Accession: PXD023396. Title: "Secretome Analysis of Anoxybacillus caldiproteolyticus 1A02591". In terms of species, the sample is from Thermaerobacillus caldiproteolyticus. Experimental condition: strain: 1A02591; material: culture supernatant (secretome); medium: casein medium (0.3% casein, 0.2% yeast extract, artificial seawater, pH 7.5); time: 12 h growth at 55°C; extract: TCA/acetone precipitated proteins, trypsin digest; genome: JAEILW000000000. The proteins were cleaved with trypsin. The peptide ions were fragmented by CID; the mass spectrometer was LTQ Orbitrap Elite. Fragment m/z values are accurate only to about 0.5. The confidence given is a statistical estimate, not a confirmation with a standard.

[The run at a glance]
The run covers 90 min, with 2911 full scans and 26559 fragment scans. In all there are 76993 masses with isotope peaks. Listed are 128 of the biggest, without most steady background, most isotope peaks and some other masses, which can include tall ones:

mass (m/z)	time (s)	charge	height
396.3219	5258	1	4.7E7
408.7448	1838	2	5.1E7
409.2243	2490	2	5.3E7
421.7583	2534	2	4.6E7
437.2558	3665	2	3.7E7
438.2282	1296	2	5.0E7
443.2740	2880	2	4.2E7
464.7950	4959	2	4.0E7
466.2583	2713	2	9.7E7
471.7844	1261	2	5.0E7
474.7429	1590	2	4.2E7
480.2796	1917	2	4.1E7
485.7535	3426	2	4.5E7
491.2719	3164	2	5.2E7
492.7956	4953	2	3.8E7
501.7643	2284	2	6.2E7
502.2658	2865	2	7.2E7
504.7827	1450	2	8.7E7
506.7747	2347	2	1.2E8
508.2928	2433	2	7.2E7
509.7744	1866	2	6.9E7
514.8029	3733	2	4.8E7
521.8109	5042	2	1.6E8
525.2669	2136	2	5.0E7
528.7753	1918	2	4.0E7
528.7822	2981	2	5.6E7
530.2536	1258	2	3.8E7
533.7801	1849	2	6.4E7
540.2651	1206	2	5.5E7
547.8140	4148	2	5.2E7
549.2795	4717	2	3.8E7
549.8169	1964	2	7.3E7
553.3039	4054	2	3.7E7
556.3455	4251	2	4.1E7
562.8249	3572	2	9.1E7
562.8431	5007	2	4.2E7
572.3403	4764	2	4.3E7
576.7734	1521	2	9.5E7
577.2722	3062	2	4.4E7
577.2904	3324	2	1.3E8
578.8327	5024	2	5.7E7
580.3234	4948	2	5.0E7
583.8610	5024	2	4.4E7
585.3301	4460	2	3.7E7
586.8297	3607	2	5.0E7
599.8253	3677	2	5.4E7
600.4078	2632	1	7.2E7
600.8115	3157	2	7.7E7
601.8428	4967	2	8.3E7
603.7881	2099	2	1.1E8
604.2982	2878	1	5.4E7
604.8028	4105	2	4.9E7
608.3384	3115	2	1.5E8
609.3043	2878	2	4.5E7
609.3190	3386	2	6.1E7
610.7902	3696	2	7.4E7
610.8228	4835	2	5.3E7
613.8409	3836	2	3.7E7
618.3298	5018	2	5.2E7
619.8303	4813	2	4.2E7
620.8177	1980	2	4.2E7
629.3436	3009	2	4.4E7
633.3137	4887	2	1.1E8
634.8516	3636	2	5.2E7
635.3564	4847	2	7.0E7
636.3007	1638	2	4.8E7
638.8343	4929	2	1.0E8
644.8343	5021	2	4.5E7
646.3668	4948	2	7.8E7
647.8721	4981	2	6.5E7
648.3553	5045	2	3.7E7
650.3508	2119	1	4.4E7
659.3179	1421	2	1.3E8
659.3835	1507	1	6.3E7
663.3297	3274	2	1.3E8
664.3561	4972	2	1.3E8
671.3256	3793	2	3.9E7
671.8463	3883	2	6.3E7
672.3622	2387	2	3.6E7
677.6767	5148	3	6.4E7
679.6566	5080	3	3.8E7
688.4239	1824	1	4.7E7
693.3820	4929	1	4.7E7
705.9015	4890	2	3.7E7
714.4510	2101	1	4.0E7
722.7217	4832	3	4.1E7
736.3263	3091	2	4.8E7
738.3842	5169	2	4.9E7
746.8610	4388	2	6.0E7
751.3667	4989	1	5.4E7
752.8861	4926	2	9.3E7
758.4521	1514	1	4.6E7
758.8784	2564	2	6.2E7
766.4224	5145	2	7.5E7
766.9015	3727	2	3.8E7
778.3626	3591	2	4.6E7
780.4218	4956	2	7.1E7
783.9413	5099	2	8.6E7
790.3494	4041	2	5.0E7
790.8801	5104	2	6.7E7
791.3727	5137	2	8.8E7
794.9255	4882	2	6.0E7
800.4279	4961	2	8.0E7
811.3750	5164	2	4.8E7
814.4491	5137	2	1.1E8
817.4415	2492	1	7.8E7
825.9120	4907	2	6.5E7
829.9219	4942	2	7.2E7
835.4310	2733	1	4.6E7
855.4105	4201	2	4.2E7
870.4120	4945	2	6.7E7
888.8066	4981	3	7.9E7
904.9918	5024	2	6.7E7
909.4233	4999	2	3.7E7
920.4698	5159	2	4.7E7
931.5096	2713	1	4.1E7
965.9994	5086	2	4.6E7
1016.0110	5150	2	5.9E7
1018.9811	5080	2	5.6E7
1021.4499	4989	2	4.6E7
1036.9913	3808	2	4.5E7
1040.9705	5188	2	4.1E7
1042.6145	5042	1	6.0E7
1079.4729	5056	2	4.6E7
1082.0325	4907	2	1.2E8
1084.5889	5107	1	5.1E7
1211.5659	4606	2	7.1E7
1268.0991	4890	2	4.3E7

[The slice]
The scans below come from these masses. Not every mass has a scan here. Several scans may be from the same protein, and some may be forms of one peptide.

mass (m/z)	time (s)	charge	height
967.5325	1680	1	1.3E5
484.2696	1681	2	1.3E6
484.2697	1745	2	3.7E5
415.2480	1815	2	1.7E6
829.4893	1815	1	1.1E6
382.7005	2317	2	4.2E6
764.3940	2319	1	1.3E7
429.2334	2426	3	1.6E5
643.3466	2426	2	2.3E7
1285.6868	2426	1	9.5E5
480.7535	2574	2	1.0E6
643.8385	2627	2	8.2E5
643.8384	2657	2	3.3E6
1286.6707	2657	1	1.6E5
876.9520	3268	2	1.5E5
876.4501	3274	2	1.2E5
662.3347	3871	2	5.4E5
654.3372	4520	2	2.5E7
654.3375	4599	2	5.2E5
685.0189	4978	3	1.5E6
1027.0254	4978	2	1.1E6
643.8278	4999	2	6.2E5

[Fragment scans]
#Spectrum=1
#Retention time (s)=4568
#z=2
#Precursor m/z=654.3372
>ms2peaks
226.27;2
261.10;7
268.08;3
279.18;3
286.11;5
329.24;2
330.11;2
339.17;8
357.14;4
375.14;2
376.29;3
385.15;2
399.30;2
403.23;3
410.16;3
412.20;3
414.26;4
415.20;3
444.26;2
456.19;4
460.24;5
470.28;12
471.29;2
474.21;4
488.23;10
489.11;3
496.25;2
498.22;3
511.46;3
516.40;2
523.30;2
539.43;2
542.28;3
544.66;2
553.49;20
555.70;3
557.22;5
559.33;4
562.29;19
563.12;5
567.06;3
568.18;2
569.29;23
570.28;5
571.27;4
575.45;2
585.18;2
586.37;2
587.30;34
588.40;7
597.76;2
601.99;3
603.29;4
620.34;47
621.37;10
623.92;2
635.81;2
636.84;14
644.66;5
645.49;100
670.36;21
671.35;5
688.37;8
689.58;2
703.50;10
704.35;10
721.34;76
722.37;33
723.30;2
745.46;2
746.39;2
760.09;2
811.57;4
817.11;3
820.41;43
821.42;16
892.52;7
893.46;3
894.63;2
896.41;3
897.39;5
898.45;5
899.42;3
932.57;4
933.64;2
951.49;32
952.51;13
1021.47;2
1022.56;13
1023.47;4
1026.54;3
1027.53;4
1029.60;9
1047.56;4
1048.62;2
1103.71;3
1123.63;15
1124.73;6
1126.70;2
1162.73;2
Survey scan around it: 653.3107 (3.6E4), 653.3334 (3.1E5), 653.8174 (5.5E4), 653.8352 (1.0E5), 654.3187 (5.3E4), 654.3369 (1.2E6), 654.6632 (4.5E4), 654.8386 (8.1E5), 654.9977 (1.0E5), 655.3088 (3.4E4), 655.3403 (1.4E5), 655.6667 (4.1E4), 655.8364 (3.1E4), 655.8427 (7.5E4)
Assignments: 261.10 -> y2 | 268.08 -> b3-H2O | 286.11 -> b3 | 329.24 -> a4 | 339.17 -> b4-H2O | 357.14 -> b4 | 376.29 -> y3 | 460.24 -> a5 | 470.28 -> b5-H2O | 471.29 -> b5-H2O isotope | 488.23 -> b5 | 489.11 -> b5 isotope | 523.30 -> y4 | 553.49 -> y10-H2O²⁺ | 559.33 -> a6 | 562.29 -> y10²⁺ | 569.29 -> b6-H2O | 570.28 -> b6-H2O isotope | 587.30 -> b6 | 588.40 -> b6 isotope | 603.29 -> y5-NH3 | 620.34 -> y5 | 621.37 -> y5 isotope | 645.49 -> parent-H2O²⁺ | 670.36 -> b7-H2O | 671.35 -> b7-H2O isotope | 688.37 -> b7 | 721.34 -> y6 | 722.37 -> y6 isotope | 820.41 -> y7 | 821.42 -> y7 isotope | 932.57 -> b9 | 933.64 -> b9 isotope | 951.49 -> y8 | 952.51 -> y8 isotope | 1022.56 -> y9 | 1023.47 -> y9 isotope | 1029.60 -> b10-H2O | 1047.56 -> b10 | 1048.62 -> b10 isotope | 1123.63 -> y10 | 1124.73 -> y10 isotope
Peptide: IATAMVTPFDNK (prob. 99%)
Protein: 4-hydroxy-tetrahydrodipicolinate synthase (dapA, A0A7W0BWW7, Thermaerobacillus caldiproteolyticus)

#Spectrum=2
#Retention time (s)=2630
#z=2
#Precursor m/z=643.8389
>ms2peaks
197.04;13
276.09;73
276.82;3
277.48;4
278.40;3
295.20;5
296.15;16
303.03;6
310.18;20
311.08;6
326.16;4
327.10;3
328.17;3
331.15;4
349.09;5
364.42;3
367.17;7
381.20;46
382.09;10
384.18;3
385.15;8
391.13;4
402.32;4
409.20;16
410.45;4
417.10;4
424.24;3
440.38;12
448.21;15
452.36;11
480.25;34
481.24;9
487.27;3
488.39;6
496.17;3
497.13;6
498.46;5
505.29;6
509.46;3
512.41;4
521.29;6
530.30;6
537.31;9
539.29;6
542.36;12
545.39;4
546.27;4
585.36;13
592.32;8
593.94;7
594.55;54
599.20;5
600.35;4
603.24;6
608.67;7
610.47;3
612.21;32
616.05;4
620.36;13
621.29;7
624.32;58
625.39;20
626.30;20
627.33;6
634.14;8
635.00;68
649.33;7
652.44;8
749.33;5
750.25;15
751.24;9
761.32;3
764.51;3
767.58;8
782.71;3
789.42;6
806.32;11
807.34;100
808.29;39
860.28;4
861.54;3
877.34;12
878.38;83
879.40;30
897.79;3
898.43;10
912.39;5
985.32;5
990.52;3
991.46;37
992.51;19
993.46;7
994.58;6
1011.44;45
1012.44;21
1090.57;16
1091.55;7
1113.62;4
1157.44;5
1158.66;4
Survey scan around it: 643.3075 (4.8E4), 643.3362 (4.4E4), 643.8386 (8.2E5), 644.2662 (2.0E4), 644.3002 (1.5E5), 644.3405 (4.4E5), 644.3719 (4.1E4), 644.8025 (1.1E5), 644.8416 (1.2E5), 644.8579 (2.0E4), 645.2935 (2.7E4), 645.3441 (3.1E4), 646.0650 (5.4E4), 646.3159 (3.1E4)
Assignments: 197.04 -> b2 | 276.09 -> y2 | 296.15 -> b3 | 381.20 -> a4 | 409.20 -> b4 | 452.36 -> a5 | 480.25 -> b5 | 481.24 -> b5 isotope | 505.29 -> y4 | 537.31 -> b6 | 585.36 -> y12-H2O²⁺ | 592.32 -> y5 | 594.55 -> y12²⁺ | 620.36 -> b7-H2O | 635.00 -> parent-H2O²⁺ | 649.33 -> y6 | 750.25 -> y7 | 751.24 -> y7 isotope | 807.34 -> y8 | 808.29 -> y8 isotope | 860.28 -> y9-H2O | 878.38 -> y9 | 991.46 -> y10 | 992.51 -> y10 isotope | 1011.44 -> b11 | 1012.44 -> b11 isotope | 1090.57 -> y11 | 1091.55 -> y11 isotope
Peptide: VPVIAGTGSNN(deam)TR (prob. 95%)
Protein: 4-hydroxy-tetrahydrodipicolinate synthase (dapA, A0A7W0BWW7, Thermaerobacillus caldiproteolyticus)

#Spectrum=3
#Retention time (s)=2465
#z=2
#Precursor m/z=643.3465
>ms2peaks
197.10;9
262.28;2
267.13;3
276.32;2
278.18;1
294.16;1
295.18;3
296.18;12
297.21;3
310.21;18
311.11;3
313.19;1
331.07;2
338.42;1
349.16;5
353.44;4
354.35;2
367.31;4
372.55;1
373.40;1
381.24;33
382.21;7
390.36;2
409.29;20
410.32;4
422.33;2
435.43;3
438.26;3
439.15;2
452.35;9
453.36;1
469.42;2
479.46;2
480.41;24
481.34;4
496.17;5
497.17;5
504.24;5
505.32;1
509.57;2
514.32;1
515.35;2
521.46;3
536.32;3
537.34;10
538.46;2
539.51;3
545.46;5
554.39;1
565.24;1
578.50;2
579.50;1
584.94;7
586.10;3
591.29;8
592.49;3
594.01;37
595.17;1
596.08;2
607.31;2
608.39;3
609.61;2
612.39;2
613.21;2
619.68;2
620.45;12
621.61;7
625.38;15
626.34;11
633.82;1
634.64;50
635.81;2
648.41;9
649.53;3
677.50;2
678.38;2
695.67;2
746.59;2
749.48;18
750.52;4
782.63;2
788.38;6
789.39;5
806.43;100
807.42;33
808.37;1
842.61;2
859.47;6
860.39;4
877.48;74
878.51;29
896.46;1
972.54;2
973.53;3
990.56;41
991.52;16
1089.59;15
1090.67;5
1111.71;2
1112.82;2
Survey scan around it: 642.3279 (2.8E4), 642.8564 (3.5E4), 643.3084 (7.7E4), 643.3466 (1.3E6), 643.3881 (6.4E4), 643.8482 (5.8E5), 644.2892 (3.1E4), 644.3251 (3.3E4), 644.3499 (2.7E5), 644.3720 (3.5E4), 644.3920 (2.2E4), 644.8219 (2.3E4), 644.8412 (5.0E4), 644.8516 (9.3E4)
Relative to scan 2, the neutral mass is about 0.98 Da lighter. The peaks in common include scan 2's b2, b3, b4, b5 and b6.
Assignments: 197.10 -> b2 | 296.18 -> b3 | 381.24 -> a4 | 390.36 -> y3 | 409.29 -> b4 | 410.32 -> b4 isotope | 452.35 -> a5 | 480.41 -> b5 | 481.34 -> b5 isotope | 504.24 -> y4 | 505.32 -> y4 isotope | 537.34 -> b6 | 538.46 -> b6 isotope | 545.46 -> y11²⁺ | 591.29 -> y5 | 592.49 -> y5 isotope | 594.01 -> y12²⁺ | 620.45 -> b7-H2O | 634.64 -> parent-H2O²⁺ | 648.41 -> y6 | 649.53 -> y6 isotope | 677.50 -> b8-H2O | 749.48 -> y7 | 750.52 -> y7 isotope | 788.38 -> y8-H2O | 806.43 -> y8 | 807.42 -> y8 isotope | 859.47 -> y9-H2O | 877.48 -> y9 | 972.54 -> y10-H2O | 973.53 -> y10-NH3 | 990.56 -> y10 | 991.52 -> y10 isotope | 1089.59 -> y11 | 1090.67 -> y11 isotope
Peptide: VPVIAGTGSNNTR (prob. 99%)
Protein: 4-hydroxy-tetrahydrodipicolinate synthase (dapA, A0A7W0BWW7, Thermaerobacillus caldiproteolyticus)

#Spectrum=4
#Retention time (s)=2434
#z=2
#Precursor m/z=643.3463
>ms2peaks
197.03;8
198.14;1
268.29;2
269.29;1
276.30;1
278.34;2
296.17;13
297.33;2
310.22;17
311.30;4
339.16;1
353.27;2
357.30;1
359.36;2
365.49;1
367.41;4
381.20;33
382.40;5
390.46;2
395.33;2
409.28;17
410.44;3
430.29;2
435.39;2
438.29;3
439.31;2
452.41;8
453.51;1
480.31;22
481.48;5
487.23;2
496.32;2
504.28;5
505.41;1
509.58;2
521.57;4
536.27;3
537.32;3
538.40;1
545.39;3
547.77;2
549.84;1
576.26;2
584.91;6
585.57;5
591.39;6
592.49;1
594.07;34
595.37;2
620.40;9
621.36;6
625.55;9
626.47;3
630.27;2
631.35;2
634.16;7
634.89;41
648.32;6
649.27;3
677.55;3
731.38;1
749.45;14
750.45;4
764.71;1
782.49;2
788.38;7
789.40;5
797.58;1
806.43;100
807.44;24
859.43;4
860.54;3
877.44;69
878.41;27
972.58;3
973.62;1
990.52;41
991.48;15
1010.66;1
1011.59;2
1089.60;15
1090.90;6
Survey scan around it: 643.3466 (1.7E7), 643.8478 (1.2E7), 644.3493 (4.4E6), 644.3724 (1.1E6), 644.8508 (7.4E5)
Same precursor as scan 3. Shared peaks include that scan's y6, y7, y8, y9, y10, y11, y11²⁺ and y12²⁺.
Assignments: 197.03 -> b2 | 278.34 -> b3-H2O | 296.17 -> b3 | 409.28 -> b4 | 410.44 -> b4 isotope | 452.41 -> a5 | 480.31 -> b5 | 481.48 -> b5 isotope | 504.28 -> y4 | 505.41 -> y4 isotope | 545.39 -> y11²⁺ | 591.39 -> y5 | 592.49 -> y5 isotope | 594.07 -> y12²⁺ | 620.40 -> b7-H2O | 648.32 -> y6 | 649.27 -> y6 isotope | 677.55 -> b8-H2O | 749.45 -> y7 | 750.45 -> y7 isotope | 782.49 -> b9 | 788.38 -> y8-H2O | 806.43 -> y8 | 807.44 -> y8 isotope | 859.43 -> y9-H2O | 860.54 -> y9-H2O isotope | 877.44 -> y9 | 878.41 -> y9 isotope | 972.58 -> y10-H2O | 973.62 -> y10-H2O isotope | 990.52 -> y10 | 991.48 -> y10 isotope | 1089.60 -> y11
Peptide: VPVIAGTGSNNTR (prob. 99%)
Protein: 4-hydroxy-tetrahydrodipicolinate synthase (dapA, A0A7W0BWW7, Thermaerobacillus caldiproteolyticus)

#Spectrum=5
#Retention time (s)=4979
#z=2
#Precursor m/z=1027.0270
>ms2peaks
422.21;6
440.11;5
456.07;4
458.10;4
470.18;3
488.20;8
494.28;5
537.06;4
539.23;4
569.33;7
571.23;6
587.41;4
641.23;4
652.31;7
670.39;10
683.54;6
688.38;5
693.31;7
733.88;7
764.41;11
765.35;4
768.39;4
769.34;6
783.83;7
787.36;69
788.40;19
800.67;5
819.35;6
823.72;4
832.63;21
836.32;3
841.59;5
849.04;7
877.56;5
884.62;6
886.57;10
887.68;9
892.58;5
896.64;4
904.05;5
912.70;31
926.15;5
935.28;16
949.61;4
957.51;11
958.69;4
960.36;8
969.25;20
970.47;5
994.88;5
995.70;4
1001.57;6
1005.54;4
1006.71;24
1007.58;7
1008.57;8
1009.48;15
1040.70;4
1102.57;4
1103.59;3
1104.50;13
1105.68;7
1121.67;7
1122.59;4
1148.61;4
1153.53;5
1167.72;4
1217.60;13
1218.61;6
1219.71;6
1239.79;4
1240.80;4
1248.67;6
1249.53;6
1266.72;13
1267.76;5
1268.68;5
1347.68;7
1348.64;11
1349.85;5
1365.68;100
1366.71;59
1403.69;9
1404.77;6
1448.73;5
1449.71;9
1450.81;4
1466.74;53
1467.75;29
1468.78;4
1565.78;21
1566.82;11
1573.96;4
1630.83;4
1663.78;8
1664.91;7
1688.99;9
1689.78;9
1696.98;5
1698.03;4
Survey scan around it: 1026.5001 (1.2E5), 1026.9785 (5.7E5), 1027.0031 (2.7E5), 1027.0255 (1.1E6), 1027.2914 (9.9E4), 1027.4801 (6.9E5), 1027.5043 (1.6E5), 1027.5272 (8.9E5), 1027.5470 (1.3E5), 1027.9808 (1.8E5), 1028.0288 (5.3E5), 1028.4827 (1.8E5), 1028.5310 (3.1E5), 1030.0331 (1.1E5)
Compared with scan 1, this peptide measures about 745.38 Da heavier. Recurring here: scan 1's b5, b6 and b7. Shifted by that mass: scan 1's y2 to 1006.71 (y9 here), y3 to 1121.67 (y10 here), y4 to 1268.68 (y11 here), y5 to 1365.68 (y12 here), y6 to 1466.74 (y13 here).
Assignments: 470.18 -> b5-H2O | 488.20 -> b5 | 569.33 -> b6-H2O | 587.41 -> b6 | 670.39 -> b7-H2O | 688.38 -> b7 | 733.88 -> y13²⁺ | 764.41 -> y7 | 765.35 -> y7 isotope | 787.36 -> b15²⁺ | 892.58 -> y8 | 935.28 -> y17²⁺ | 1006.71 -> y9 | 1007.58 -> y9 isotope | 1104.50 -> y10-NH3 | 1105.68 -> y10-NH3 isotope | 1121.67 -> y10 | 1122.59 -> y10 isotope | 1268.68 -> y11 | 1347.68 -> y12-H2O | 1348.64 -> y12-NH3 | 1365.68 -> y12 | 1366.71 -> y12 isotope | 1448.73 -> y13-H2O | 1449.71 -> y13-NH3 | 1450.81 -> y13-NH3 isotope | 1466.74 -> y13 | 1467.75 -> y13 isotope | 1565.78 -> y14 | 1566.82 -> y14 isotope | 1573.96 -> b15 | 1688.99 -> b16 | 1696.98 -> y15 | 1698.03 -> y15 isotope
Peptide: IATAMVTPFDNKGNIDFAK (prob. 99%)
Protein: 4-hydroxy-tetrahydrodipicolinate synthase (dapA, A0A7W0BWW7, Thermaerobacillus caldiproteolyticus)

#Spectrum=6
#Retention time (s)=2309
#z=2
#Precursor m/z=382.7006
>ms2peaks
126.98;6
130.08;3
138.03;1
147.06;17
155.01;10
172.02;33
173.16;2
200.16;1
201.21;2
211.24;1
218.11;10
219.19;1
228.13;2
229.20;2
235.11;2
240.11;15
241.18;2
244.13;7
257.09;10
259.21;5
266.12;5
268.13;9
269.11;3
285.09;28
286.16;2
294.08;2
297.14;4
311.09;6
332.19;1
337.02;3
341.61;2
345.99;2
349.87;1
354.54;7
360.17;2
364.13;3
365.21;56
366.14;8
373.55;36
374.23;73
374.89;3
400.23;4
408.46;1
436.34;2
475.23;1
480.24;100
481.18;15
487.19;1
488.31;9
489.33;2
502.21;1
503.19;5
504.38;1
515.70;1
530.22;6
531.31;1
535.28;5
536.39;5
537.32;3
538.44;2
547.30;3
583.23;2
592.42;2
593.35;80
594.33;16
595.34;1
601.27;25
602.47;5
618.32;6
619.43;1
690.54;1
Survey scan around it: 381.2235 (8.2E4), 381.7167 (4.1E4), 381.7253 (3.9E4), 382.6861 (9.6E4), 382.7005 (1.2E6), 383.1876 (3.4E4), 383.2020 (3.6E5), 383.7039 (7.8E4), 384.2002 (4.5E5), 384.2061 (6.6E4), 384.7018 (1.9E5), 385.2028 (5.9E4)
Assignments: 130.08 -> y1-NH3 | 147.06 -> y1 | 155.01 -> b2-NH3 | 172.02 -> b2 | 218.11 -> y2 | 257.09 -> a3 | 268.13 -> b3-NH3 | 285.09 -> b3 | 297.14 -> y5²⁺ | 365.21 -> y3 | 366.14 -> y3 isotope | 373.55 -> parent-H2O²⁺ | 400.23 -> b4 | 480.24 -> y4 | 481.18 -> y4 isotope | 530.22 -> b5-NH3 | 531.31 -> b5-NH3 isotope | 547.30 -> b5 | 593.35 -> y5 | 594.33 -> y5 isotope | 601.27 -> b6-NH3 | 618.32 -> b6 | 619.43 -> b6 isotope
Peptide: GNIDFAK (prob. 99%)
Protein: 4-hydroxy-tetrahydrodipicolinate synthase (dapA, A0A7W0BWW7, Thermaerobacillus caldiproteolyticus)

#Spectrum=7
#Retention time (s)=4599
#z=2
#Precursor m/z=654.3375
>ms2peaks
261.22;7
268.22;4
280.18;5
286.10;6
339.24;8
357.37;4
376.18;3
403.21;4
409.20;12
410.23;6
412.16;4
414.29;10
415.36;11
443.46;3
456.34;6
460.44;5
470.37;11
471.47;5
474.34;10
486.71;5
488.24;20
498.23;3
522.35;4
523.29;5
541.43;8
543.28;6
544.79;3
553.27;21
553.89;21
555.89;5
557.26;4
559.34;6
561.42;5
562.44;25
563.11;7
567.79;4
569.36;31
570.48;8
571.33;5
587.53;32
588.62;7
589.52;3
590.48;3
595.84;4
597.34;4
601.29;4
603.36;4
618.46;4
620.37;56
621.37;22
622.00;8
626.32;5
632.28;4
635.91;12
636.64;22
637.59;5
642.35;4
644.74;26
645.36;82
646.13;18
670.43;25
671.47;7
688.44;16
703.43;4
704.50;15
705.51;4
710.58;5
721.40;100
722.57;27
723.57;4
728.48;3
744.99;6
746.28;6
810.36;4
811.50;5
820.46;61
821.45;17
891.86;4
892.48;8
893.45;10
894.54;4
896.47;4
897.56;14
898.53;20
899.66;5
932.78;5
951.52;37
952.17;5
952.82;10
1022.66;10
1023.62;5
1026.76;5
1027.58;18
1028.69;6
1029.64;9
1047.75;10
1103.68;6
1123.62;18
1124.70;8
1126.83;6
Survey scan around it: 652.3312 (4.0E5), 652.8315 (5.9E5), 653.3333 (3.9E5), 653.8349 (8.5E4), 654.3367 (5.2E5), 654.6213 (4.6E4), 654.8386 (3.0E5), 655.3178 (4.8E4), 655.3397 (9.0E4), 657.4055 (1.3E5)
Same precursor as scan 1. Recurring here: scan 1's y4, y5, y6, y7, y8, y9, y10 and y10²⁺.
Assignments: 261.22 -> y2 | 268.22 -> b3-H2O | 339.24 -> b4-H2O | 357.37 -> b4 | 376.18 -> y3 | 470.37 -> b5-H2O | 471.47 -> b5-H2O isotope | 488.24 -> b5 | 523.29 -> y4 | 559.34 -> a6 | 562.44 -> y10²⁺ | 569.36 -> b6-H2O | 570.48 -> b6-H2O isotope | 587.53 -> b6 | 588.62 -> b6 isotope | 603.36 -> y5-NH3 | 620.37 -> y5 | 621.37 -> y5 isotope | 645.36 -> parent-H2O²⁺ | 670.43 -> b7-H2O | 671.47 -> b7-H2O isotope | 688.44 -> b7 | 703.43 -> y6-H2O | 721.40 -> y6 | 722.57 -> y6 isotope | 820.46 -> y7 | 821.45 -> y7 isotope | 951.52 -> y8 | 1022.66 -> y9 | 1023.62 -> y9 isotope | 1029.64 -> b10-H2O | 1123.62 -> y10 | 1124.70 -> y10 isotope
Peptide: IATAMVTPFDNK (prob. 99%)
Protein: 4-hydroxy-tetrahydrodipicolinate synthase (dapA, A0A7W0BWW7, Thermaerobacillus caldiproteolyticus)

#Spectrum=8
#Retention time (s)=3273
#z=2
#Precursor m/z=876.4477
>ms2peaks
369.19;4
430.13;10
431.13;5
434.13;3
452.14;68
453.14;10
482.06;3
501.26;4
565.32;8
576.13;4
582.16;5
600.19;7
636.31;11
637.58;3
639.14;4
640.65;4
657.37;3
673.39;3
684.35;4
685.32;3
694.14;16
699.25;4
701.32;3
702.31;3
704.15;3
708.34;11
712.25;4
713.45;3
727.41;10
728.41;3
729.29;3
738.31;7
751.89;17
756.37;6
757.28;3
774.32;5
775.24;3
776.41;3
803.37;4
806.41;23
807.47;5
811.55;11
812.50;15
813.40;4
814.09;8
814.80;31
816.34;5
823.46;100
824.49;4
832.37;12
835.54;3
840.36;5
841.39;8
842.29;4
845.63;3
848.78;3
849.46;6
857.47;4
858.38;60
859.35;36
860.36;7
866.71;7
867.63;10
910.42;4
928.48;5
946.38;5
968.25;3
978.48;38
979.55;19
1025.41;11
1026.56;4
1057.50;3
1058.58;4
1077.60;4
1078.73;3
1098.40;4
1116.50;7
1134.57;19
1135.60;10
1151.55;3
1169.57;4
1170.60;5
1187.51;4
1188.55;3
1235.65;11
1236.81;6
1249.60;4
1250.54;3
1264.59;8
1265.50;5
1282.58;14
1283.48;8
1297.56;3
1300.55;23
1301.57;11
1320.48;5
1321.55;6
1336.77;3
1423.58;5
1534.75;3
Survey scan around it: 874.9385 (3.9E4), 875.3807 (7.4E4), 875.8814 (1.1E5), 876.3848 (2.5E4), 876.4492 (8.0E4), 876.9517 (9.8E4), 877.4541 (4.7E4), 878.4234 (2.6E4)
Assignments: 452.14 -> y4 | 453.14 -> y4 isotope | 565.32 -> y5 | 600.19 -> b6-H2O | 636.31 -> y6 | 756.37 -> b8-H2O | 774.32 -> b8 | 806.41 -> y8 | 807.47 -> y8 isotope | 867.63 -> parent-H2O²⁺ | 946.38 -> b10 | 978.48 -> y10 | 979.55 -> y10 isotope | 1077.60 -> y11 | 1078.73 -> y11 isotope | 1098.40 -> b12-H2O | 1116.50 -> b12 | 1134.57 -> y12 | 1135.60 -> y12 isotope | 1169.57 -> b13-H2O | 1187.51 -> b13 | 1188.55 -> b13 isotope | 1235.65 -> y13 | 1236.81 -> y13 isotope | 1282.58 -> b14-H2O | 1283.48 -> b14-H2O isotope | 1300.55 -> b14 | 1301.57 -> b14 isotope
Peptide: EAQSTTGVGDGIAIPHAK (prob. 99%)
Protein: PTS system fructose-specific IIC component (HNR31_002738, A0A7V9Z8E6, Thermaerobacillus caldiproteolyticus)

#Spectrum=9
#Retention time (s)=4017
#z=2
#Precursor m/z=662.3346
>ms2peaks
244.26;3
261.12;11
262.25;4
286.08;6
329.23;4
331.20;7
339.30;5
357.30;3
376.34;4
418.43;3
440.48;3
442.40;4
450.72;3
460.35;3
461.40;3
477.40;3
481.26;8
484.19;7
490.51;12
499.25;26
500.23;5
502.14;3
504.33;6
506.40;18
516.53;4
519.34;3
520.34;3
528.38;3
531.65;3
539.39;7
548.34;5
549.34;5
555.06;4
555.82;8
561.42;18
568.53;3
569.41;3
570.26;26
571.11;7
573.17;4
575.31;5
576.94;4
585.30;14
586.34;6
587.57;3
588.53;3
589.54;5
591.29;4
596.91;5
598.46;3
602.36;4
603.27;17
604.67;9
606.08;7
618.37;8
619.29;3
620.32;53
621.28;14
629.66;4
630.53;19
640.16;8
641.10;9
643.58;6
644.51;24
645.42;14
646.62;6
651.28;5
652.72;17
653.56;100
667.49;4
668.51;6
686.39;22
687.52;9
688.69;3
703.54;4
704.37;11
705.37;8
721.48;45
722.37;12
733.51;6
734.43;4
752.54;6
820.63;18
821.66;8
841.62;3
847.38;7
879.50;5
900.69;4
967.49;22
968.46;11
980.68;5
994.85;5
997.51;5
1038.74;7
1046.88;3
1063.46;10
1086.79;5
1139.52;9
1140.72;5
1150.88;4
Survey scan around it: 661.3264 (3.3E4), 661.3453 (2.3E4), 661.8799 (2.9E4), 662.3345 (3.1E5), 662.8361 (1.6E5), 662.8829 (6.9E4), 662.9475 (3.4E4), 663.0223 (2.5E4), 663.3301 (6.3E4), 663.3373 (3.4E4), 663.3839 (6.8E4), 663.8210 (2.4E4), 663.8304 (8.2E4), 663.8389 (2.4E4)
Against scan 7, this peptide measures about 15.99 Da heavier. Recurring here: scan 7's b4, y2, y3, y5 and y6. Shifted by that mass, divided by the ion's charge: that scan's b5 to 504.33, b7 to 704.37, y8 to 967.49, y10 to 1139.52, y10²⁺ to 570.26.
Assignments: 261.12 -> y2 | 329.23 -> a4 | 339.30 -> b4-H2O | 357.30 -> b4 | 376.34 -> y3 | 504.33 -> b5 | 561.42 -> y10-H2O²⁺ | 570.26 -> y10²⁺ | 585.30 -> b6-H2O | 586.34 -> b6-H2O isotope | 603.27 -> b6 or y5-NH3 | 620.32 -> y5 | 621.28 -> y5 isotope | 653.56 -> parent-H2O²⁺ | 686.39 -> b7-H2O | 687.52 -> b7-H2O isotope | 704.37 -> b7 | 721.48 -> y6 | 722.37 -> y6 isotope | 967.49 -> y8 | 968.46 -> y8 isotope | 1063.46 -> b10 | 1139.52 -> y10
Peptide: IATAM(ox)VTPFDNK (prob. 99%)
Protein: 4-hydroxy-tetrahydrodipicolinate synthase (dapA, A0A7W0BWW7, Thermaerobacillus caldiproteolyticus)

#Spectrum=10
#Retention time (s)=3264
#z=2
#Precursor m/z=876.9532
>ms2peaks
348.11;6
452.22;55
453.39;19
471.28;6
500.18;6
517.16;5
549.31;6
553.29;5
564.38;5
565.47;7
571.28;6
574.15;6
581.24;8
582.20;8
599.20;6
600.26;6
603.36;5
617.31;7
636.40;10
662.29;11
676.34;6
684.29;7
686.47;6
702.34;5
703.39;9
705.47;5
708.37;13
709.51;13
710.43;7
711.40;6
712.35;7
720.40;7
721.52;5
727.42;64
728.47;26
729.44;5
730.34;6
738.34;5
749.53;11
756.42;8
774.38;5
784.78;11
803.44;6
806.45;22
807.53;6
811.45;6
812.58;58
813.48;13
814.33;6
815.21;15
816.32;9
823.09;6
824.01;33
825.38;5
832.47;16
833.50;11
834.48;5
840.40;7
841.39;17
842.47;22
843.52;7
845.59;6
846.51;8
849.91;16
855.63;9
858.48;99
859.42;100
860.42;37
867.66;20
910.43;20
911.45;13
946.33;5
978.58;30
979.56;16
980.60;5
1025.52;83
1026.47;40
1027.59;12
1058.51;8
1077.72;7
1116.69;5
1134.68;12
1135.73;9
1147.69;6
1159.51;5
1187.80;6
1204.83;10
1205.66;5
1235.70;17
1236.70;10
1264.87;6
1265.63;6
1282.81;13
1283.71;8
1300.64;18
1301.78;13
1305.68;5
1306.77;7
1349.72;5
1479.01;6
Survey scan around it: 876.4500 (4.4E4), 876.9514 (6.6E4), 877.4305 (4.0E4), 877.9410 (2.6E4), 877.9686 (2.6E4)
Assignments: 452.22 -> y4 | 453.39 -> y4 isotope | 500.18 -> b5-NH3 | 517.16 -> b5 | 565.47 -> y5 | 636.40 -> y6 | 703.39 -> y15-H2O²⁺ | 712.35 -> y15²⁺ | 749.53 -> y7 | 756.42 -> b8-H2O | 774.38 -> b8 | 806.45 -> y8 | 807.53 -> y8 isotope | 867.66 -> parent-H2O²⁺ | 946.33 -> b10 | 978.58 -> y10 | 979.56 -> y10 isotope | 1077.72 -> y11 | 1134.68 -> y12 | 1135.73 -> y12 isotope | 1235.70 -> y13 | 1236.70 -> y13 isotope | 1300.64 -> b14 | 1301.78 -> b14 isotope
Peptide: EAQSTTGVGDGIAIPHAK as its M+1 isotope (prob. 99%)
Protein: PTS system fructose-specific IIC component (HNR31_002738, A0A7V9Z8E6, Thermaerobacillus caldiproteolyticus)

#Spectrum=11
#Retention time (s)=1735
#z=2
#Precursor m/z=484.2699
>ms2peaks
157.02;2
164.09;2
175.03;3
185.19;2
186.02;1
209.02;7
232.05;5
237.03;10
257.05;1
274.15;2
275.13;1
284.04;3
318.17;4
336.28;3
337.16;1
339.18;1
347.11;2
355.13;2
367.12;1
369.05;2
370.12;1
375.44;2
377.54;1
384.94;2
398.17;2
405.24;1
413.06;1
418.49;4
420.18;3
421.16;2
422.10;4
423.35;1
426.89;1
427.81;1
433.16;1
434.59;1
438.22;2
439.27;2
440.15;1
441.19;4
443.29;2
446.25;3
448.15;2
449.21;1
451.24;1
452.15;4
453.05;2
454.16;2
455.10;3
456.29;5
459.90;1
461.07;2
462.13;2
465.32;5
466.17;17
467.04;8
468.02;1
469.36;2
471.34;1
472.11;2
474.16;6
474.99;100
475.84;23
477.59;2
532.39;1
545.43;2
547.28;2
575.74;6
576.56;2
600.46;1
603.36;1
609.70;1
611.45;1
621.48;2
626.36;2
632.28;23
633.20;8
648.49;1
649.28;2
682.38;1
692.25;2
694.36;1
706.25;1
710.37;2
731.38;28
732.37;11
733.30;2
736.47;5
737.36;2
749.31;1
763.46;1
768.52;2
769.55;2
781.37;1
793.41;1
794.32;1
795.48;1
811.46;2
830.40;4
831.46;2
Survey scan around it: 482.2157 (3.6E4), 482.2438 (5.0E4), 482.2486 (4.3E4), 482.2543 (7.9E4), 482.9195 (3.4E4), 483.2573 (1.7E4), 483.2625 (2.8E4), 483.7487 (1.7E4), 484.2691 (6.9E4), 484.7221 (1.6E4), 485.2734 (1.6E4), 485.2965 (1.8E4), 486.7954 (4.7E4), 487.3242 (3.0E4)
Assignments: 175.03 -> y1 | 209.02 -> a2 | 232.05 -> y2 | 237.03 -> b2 | 318.17 -> b3-H2O | 336.28 -> b3 | 446.25 -> y4 | 474.99 -> parent-H2O²⁺ | 632.28 -> y6 | 633.20 -> y6 isotope | 731.38 -> y7 | 732.37 -> y7 isotope | 736.47 -> b7 | 737.36 -> b7 isotope | 830.40 -> y8 | 831.46 -> y8 isotope
Peptide: HVVSVVN(deam)GR (prob. 99%)
Protein: 4-hydroxy-tetrahydrodipicolinate synthase (dapA, A0A7W0BWW7, Thermaerobacillus caldiproteolyticus)

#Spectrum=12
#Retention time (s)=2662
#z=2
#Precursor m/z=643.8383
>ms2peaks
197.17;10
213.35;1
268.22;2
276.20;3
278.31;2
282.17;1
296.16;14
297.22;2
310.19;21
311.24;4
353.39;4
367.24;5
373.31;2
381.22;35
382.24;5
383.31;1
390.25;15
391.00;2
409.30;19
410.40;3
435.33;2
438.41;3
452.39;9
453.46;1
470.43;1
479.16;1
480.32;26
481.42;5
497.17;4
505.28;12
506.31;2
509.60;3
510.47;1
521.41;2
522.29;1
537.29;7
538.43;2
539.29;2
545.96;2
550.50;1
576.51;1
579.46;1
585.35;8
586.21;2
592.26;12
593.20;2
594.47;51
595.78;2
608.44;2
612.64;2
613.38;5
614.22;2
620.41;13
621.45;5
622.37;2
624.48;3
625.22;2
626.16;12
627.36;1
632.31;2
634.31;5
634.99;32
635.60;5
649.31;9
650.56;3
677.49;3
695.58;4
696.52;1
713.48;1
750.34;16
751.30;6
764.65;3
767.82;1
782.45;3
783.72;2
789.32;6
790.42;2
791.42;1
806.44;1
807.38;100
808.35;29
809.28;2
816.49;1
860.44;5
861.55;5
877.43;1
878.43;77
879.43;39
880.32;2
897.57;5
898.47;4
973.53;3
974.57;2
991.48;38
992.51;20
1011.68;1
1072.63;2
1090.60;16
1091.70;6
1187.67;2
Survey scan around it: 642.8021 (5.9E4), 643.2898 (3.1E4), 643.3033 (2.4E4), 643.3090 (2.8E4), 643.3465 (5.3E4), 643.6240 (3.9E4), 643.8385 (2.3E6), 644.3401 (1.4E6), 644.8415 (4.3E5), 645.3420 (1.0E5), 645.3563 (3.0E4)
The same precursor as scan 2. A modification may sit on another residue here, which would move the fragments between the two sites. Recurring here: scan 2's y5, y6, y7, y8, y9, y10, y11 and y12²⁺.
Assignments: 197.17 -> b2 | 268.22 -> a3 | 276.20 -> y2 | 296.16 -> b3 | 381.22 -> a4 | 390.25 -> y3 | 409.30 -> b4 | 410.40 -> b4 isotope | 452.39 -> a5 | 480.32 -> b5 | 481.42 -> b5 isotope | 505.28 -> y4 | 506.31 -> y4 isotope | 537.29 -> b6 | 538.43 -> b6 isotope | 585.35 -> y12-H2O²⁺ | 592.26 -> y5 | 593.20 -> y5 isotope | 594.47 -> y12²⁺ | 620.41 -> b7-H2O | 621.45 -> b7-H2O isotope | 634.99 -> parent-H2O²⁺ | 649.31 -> y6 | 677.49 -> b8-H2O | 750.34 -> y7 | 751.30 -> y7 isotope | 782.45 -> b9 | 789.32 -> y8-H2O | 807.38 -> y8 | 808.35 -> y8 isotope | 860.44 -> y9-H2O | 878.43 -> y9 | 879.43 -> y9 isotope | 897.57 -> b10 | 898.47 -> b10 isotope | 973.53 -> y10-H2O | 991.48 -> y10 | 992.51 -> y10 isotope | 1090.60 -> y11 | 1091.70 -> y11 isotope
Peptide: VPVIAGTGSN(deam)NTR (prob. 98%)
Protein: 4-hydroxy-tetrahydrodipicolinate synthase (dapA, A0A7W0BWW7, Thermaerobacillus caldiproteolyticus)

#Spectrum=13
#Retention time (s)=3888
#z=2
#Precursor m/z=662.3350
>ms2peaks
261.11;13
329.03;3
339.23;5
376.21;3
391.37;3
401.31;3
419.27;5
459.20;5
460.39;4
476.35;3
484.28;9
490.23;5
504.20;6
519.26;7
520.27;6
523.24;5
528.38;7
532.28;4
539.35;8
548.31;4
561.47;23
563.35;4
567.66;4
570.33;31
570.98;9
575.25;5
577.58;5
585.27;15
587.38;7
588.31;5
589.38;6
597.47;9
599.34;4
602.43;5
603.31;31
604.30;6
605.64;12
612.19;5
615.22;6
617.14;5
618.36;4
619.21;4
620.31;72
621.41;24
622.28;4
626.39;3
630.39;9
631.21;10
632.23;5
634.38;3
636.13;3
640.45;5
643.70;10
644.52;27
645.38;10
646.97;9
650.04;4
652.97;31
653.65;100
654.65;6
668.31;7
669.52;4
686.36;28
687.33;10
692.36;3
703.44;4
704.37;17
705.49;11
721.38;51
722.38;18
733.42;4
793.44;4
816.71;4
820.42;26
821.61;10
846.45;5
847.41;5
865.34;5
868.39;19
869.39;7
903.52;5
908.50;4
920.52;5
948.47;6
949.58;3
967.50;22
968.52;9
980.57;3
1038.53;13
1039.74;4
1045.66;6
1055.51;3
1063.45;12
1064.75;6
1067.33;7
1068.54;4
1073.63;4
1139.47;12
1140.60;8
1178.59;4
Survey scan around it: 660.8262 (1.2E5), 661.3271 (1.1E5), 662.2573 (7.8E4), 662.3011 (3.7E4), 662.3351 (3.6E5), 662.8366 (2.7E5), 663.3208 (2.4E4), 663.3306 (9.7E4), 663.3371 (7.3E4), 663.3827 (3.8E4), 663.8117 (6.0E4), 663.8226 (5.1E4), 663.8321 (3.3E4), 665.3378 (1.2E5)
The same precursor as scan 9, but 2 min earlier. Shared peaks include that scan's b10, y2, y3, y5, y6, y8, y10 and y10²⁺.
Assignments: 261.11 -> y2 | 339.23 -> b4-H2O | 376.21 -> y3 | 476.35 -> a5 | 484.28 -> y8²⁺ | 504.20 -> b5 | 523.24 -> y4 | 570.33 -> y10²⁺ | 585.27 -> b6-H2O | 603.31 -> b6 | 604.30 -> b6 isotope | 620.31 -> y5 | 621.41 -> y5 isotope | 653.65 -> parent-H2O²⁺ | 686.36 -> b7-H2O | 687.33 -> b7-H2O isotope | 703.44 -> y6-H2O | 704.37 -> b7 | 705.49 -> b7 isotope | 721.38 -> y6 | 722.38 -> y6 isotope | 820.42 -> y7 | 821.61 -> y7 isotope | 920.52 -> a9 | 948.47 -> b9 | 949.58 -> b9 isotope | 967.50 -> y8 | 968.52 -> y8 isotope | 1038.53 -> y9 | 1063.45 -> b10 | 1139.47 -> y10 | 1140.60 -> y10 isotope
Peptide: IATAM(ox)VTPFDNK (prob. 99%)
Protein: 4-hydroxy-tetrahydrodipicolinate synthase (dapA, A0A7W0BWW7, Thermaerobacillus caldiproteolyticus)

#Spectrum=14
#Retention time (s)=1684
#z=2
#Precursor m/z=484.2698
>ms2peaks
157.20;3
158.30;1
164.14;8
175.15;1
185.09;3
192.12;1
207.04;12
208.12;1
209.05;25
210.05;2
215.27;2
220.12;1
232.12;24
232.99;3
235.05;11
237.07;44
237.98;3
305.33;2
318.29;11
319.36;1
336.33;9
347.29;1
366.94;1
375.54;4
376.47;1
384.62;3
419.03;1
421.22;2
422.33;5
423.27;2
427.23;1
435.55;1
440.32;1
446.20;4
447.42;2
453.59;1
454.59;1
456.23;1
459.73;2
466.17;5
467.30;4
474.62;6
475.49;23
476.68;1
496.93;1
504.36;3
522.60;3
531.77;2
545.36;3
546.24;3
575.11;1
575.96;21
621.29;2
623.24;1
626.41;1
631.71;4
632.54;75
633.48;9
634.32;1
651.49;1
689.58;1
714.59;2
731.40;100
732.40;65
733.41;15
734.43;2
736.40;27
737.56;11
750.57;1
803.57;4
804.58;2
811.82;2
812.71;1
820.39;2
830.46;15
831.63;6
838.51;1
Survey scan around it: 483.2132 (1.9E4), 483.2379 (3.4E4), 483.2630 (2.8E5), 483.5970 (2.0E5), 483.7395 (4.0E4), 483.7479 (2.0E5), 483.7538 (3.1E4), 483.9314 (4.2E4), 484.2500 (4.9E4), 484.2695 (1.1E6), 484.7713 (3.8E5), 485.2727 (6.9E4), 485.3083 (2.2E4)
Same precursor as scan 11. The peaks in common include scan 11's b2, b3, b7, y2, y4, y6, y7 and y8.
Assignments: 209.05 -> a2 | 232.12 -> y2 | 237.07 -> b2 | 318.29 -> b3-H2O | 336.33 -> b3 | 446.20 -> y4 | 475.49 -> parent-H2O²⁺ | 504.36 -> b5-H2O | 545.36 -> y5 | 632.54 -> y6 | 633.48 -> y6 isotope | 731.40 -> y7 | 736.40 -> b7 | 737.56 -> b7 isotope | 830.46 -> y8 | 831.63 -> y8 isotope
Peptide: HVVSVVN(deam)GR (prob. 99%)
Protein: 4-hydroxy-tetrahydrodipicolinate synthase (dapA, A0A7W0BWW7, Thermaerobacillus caldiproteolyticus)

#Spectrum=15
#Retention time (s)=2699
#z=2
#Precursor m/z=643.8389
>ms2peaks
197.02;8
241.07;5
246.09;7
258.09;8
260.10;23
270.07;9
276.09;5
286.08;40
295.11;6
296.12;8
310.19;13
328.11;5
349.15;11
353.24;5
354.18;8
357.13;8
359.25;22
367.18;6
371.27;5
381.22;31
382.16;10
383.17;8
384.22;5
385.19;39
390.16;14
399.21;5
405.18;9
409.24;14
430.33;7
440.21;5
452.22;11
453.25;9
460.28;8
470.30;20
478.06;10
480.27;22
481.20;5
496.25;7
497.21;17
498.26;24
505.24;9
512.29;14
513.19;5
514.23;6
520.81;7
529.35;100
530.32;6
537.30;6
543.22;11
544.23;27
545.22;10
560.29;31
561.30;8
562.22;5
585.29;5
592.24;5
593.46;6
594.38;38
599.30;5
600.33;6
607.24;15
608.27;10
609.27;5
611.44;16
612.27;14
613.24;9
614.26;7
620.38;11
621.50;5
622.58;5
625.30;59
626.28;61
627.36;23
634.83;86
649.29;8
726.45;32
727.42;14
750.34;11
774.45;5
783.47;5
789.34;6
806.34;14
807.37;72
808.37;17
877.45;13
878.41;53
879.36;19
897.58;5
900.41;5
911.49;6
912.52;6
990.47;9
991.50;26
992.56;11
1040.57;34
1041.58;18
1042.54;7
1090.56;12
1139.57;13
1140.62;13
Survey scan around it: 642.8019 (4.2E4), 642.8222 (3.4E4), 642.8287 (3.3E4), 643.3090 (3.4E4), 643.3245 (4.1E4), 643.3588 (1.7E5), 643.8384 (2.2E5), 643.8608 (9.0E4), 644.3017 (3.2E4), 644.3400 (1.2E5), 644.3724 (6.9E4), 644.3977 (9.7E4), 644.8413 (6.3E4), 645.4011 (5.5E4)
The same precursor as scan 2. A modification may sit on another residue here, which would move the fragments between the two sites. Recurring here: scan 2's y5, y6, y7, y8, y9, y10, y11 and y12²⁺.
Assignments: 197.02 -> b2 | 258.09 -> y2-H2O | 276.09 -> y2 | 296.12 -> b3 | 381.22 -> a4 | 390.16 -> y3 | 409.24 -> b4 | 452.22 -> a5 | 480.27 -> b5 | 481.20 -> b5 isotope | 496.25 -> y10²⁺ | 505.24 -> y4 | 537.30 -> b6 | 592.24 -> y5 | 594.38 -> y12²⁺ | 620.38 -> b7-H2O | 621.50 -> b7-H2O isotope | 634.83 -> parent-H2O²⁺ | 649.29 -> y6 | 750.34 -> y7 | 789.34 -> y8-H2O | 807.37 -> y8 | 808.37 -> y8 isotope | 878.41 -> y9 | 879.36 -> y9 isotope | 897.58 -> b10 | 991.50 -> y10 | 992.56 -> y10 isotope | 1090.56 -> y11
Peptide: VPVIAGTGSN(deam)NTR (prob. 95%)
Protein: 4-hydroxy-tetrahydrodipicolinate synthase (dapA, A0A7W0BWW7, Thermaerobacillus caldiproteolyticus)

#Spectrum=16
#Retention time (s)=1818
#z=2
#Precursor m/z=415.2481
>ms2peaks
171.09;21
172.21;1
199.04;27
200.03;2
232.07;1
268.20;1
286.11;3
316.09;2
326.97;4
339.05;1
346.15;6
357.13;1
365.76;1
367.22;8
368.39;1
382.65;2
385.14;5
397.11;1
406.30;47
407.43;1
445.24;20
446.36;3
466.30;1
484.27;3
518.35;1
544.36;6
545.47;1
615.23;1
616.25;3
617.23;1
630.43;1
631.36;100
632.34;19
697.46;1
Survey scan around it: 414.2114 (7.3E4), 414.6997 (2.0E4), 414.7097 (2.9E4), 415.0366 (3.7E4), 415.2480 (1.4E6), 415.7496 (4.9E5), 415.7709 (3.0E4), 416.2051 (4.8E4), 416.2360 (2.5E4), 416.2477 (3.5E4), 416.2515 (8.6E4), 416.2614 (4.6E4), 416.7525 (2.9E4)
Assignments: 171.09 -> a2 | 199.04 -> b2 | 286.11 -> b3 | 346.15 -> y3 | 367.22 -> b4-H2O | 368.39 -> b4-H2O isotope | 385.14 -> b4 | 406.30 -> parent-H2O²⁺ | 445.24 -> y4 | 446.36 -> y4 isotope | 484.27 -> b5 | 544.36 -> y5 | 545.47 -> y5 isotope | 631.36 -> y6 | 632.34 -> y6 isotope
Peptide: VVSVVNGR (prob. 99%)
Protein: 4-hydroxy-tetrahydrodipicolinate synthase (dapA, A0A7W0BWW7, Thermaerobacillus caldiproteolyticus)

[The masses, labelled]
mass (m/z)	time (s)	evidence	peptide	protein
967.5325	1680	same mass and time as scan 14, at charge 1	HVVSVVN(deam)GR	dapA
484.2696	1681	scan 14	HVVSVVN(deam)GR	dapA
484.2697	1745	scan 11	HVVSVVN(deam)GR	dapA
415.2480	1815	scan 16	VVSVVNGR	dapA
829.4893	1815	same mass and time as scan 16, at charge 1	VVSVVNGR	dapA
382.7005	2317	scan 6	GNIDFAK	dapA
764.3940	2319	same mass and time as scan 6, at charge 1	GNIDFAK	dapA
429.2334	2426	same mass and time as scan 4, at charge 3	VPVIAGTGSNNTR	dapA
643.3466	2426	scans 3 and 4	VPVIAGTGSNNTR	dapA
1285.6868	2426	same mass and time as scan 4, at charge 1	VPVIAGTGSNNTR	dapA
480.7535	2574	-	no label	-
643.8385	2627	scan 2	VPVIAGTGSNN(deam)TR	dapA
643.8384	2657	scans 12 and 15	VPVIAGTGSN(deam)NTR	dapA
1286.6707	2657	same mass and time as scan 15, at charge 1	VPVIAGTGSN(deam)NTR	dapA
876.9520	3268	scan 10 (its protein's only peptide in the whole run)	EAQSTTGVGDGIAIPHAK as its M+1 isotope	PTS system fructose-specific IIC component (A0A7V9Z8E6) (rests on one peptide)
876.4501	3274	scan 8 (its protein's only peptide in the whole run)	EAQSTTGVGDGIAIPHAK	PTS system fructose-specific IIC component (A0A7V9Z8E6) (rests on one peptide)
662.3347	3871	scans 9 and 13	IATAM(ox)VTPFDNK	dapA
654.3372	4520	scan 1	IATAMVTPFDNK	dapA
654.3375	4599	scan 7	IATAMVTPFDNK	dapA
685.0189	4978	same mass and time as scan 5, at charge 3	IATAMVTPFDNKGNIDFAK	dapA
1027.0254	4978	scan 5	IATAMVTPFDNKGNIDFAK	dapA
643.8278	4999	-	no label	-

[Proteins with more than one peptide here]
- Scans 1, 2, 3, 4, 5, 6, 7, 9, 11, 12, 13, 14, 15 and 16: 6 peptides of 4-hydroxy-tetrahydrodipicolinate synthase (dapA, A0A7W0BWW7, Thermaerobacillus caldiproteolyticus). These scans cover residues 7-25 and 64-85 of its 290 residues.